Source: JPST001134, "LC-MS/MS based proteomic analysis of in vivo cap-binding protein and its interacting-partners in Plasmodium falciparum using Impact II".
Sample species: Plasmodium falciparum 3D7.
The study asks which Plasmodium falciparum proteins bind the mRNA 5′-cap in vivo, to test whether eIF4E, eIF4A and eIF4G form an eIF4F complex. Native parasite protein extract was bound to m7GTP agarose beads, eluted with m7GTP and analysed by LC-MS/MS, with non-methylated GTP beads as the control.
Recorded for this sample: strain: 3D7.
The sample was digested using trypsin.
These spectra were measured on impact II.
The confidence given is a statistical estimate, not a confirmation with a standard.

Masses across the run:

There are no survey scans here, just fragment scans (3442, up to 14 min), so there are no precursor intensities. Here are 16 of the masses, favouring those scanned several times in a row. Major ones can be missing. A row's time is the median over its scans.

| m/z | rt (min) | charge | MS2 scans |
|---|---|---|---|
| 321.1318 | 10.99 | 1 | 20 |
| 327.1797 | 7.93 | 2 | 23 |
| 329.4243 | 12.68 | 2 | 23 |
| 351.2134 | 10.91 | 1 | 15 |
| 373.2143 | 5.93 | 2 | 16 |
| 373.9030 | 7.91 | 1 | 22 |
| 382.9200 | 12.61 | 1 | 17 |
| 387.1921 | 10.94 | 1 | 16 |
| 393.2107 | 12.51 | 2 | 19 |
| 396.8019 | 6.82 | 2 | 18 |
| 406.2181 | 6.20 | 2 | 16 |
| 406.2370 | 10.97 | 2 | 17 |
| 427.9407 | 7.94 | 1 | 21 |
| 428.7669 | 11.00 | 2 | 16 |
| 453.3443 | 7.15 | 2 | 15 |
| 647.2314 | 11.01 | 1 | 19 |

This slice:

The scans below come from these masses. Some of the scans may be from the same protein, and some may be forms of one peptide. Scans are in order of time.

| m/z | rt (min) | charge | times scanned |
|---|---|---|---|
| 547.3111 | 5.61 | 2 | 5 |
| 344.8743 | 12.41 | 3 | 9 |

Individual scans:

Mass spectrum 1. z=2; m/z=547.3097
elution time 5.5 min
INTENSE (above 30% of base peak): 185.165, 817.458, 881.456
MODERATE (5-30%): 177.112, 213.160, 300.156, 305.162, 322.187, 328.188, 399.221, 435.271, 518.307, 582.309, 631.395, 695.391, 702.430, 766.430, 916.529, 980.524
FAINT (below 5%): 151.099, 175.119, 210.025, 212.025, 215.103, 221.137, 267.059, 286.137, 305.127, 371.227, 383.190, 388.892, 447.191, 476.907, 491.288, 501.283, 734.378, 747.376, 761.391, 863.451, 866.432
Top hit: IVDALM(+15.99)IFR
ID confidence: confident
Lower-ranked matches: none found
Peak identities:
- 175.119: y1
- 185.165: a2
- 213.160: b2
- 215.103: int VD
- 300.156: int DAL
- 305.162: y2-NH3
- 322.187: y2
- 328.188: b3
- 371.227: a4
- 399.221: b4
- 435.271: y3
- 447.191: int DALM(+15.99)
- 518.307: y4-CH4SO
- 582.309: y4
- 631.395: y5-CH4SO
- 695.391: y5
- 702.430: y6-CH4SO
- 766.430: y6
- 817.458: y7-CH4SO
- 863.451: y7-H2O
- 881.456: y7
- 916.529: y8-CH4SO
- 980.524: y8

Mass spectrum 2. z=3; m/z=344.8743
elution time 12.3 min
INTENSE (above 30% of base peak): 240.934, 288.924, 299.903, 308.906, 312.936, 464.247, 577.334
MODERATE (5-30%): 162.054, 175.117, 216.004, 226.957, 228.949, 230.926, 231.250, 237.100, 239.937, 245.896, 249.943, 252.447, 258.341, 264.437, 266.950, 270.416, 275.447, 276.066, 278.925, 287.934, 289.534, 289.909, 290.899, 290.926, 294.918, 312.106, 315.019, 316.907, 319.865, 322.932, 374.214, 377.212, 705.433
Top hit: LVDKLSTTR
ID confidence: probable
Lower-ranked matches: none found
Peak identities:
- 175.117: y1
- 377.212: y3
- 464.247: y4
- 577.334: y5
- 705.433: y6

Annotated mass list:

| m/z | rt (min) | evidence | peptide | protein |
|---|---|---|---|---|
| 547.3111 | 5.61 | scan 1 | IVDALM(+15.99)IFR | Eukaryotic translation initiation factor 4E (O97266) |
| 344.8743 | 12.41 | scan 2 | LVDKLSTTR | Eukaryotic translation initiation factor 4E (O97266) |

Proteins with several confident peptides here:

- Scans 1 and 2: 2 peptides of Eukaryotic translation initiation factor 4E (PF3D7_0315100, O97266). These scans cover residues 100-108 and 167-175 of its 227 residues.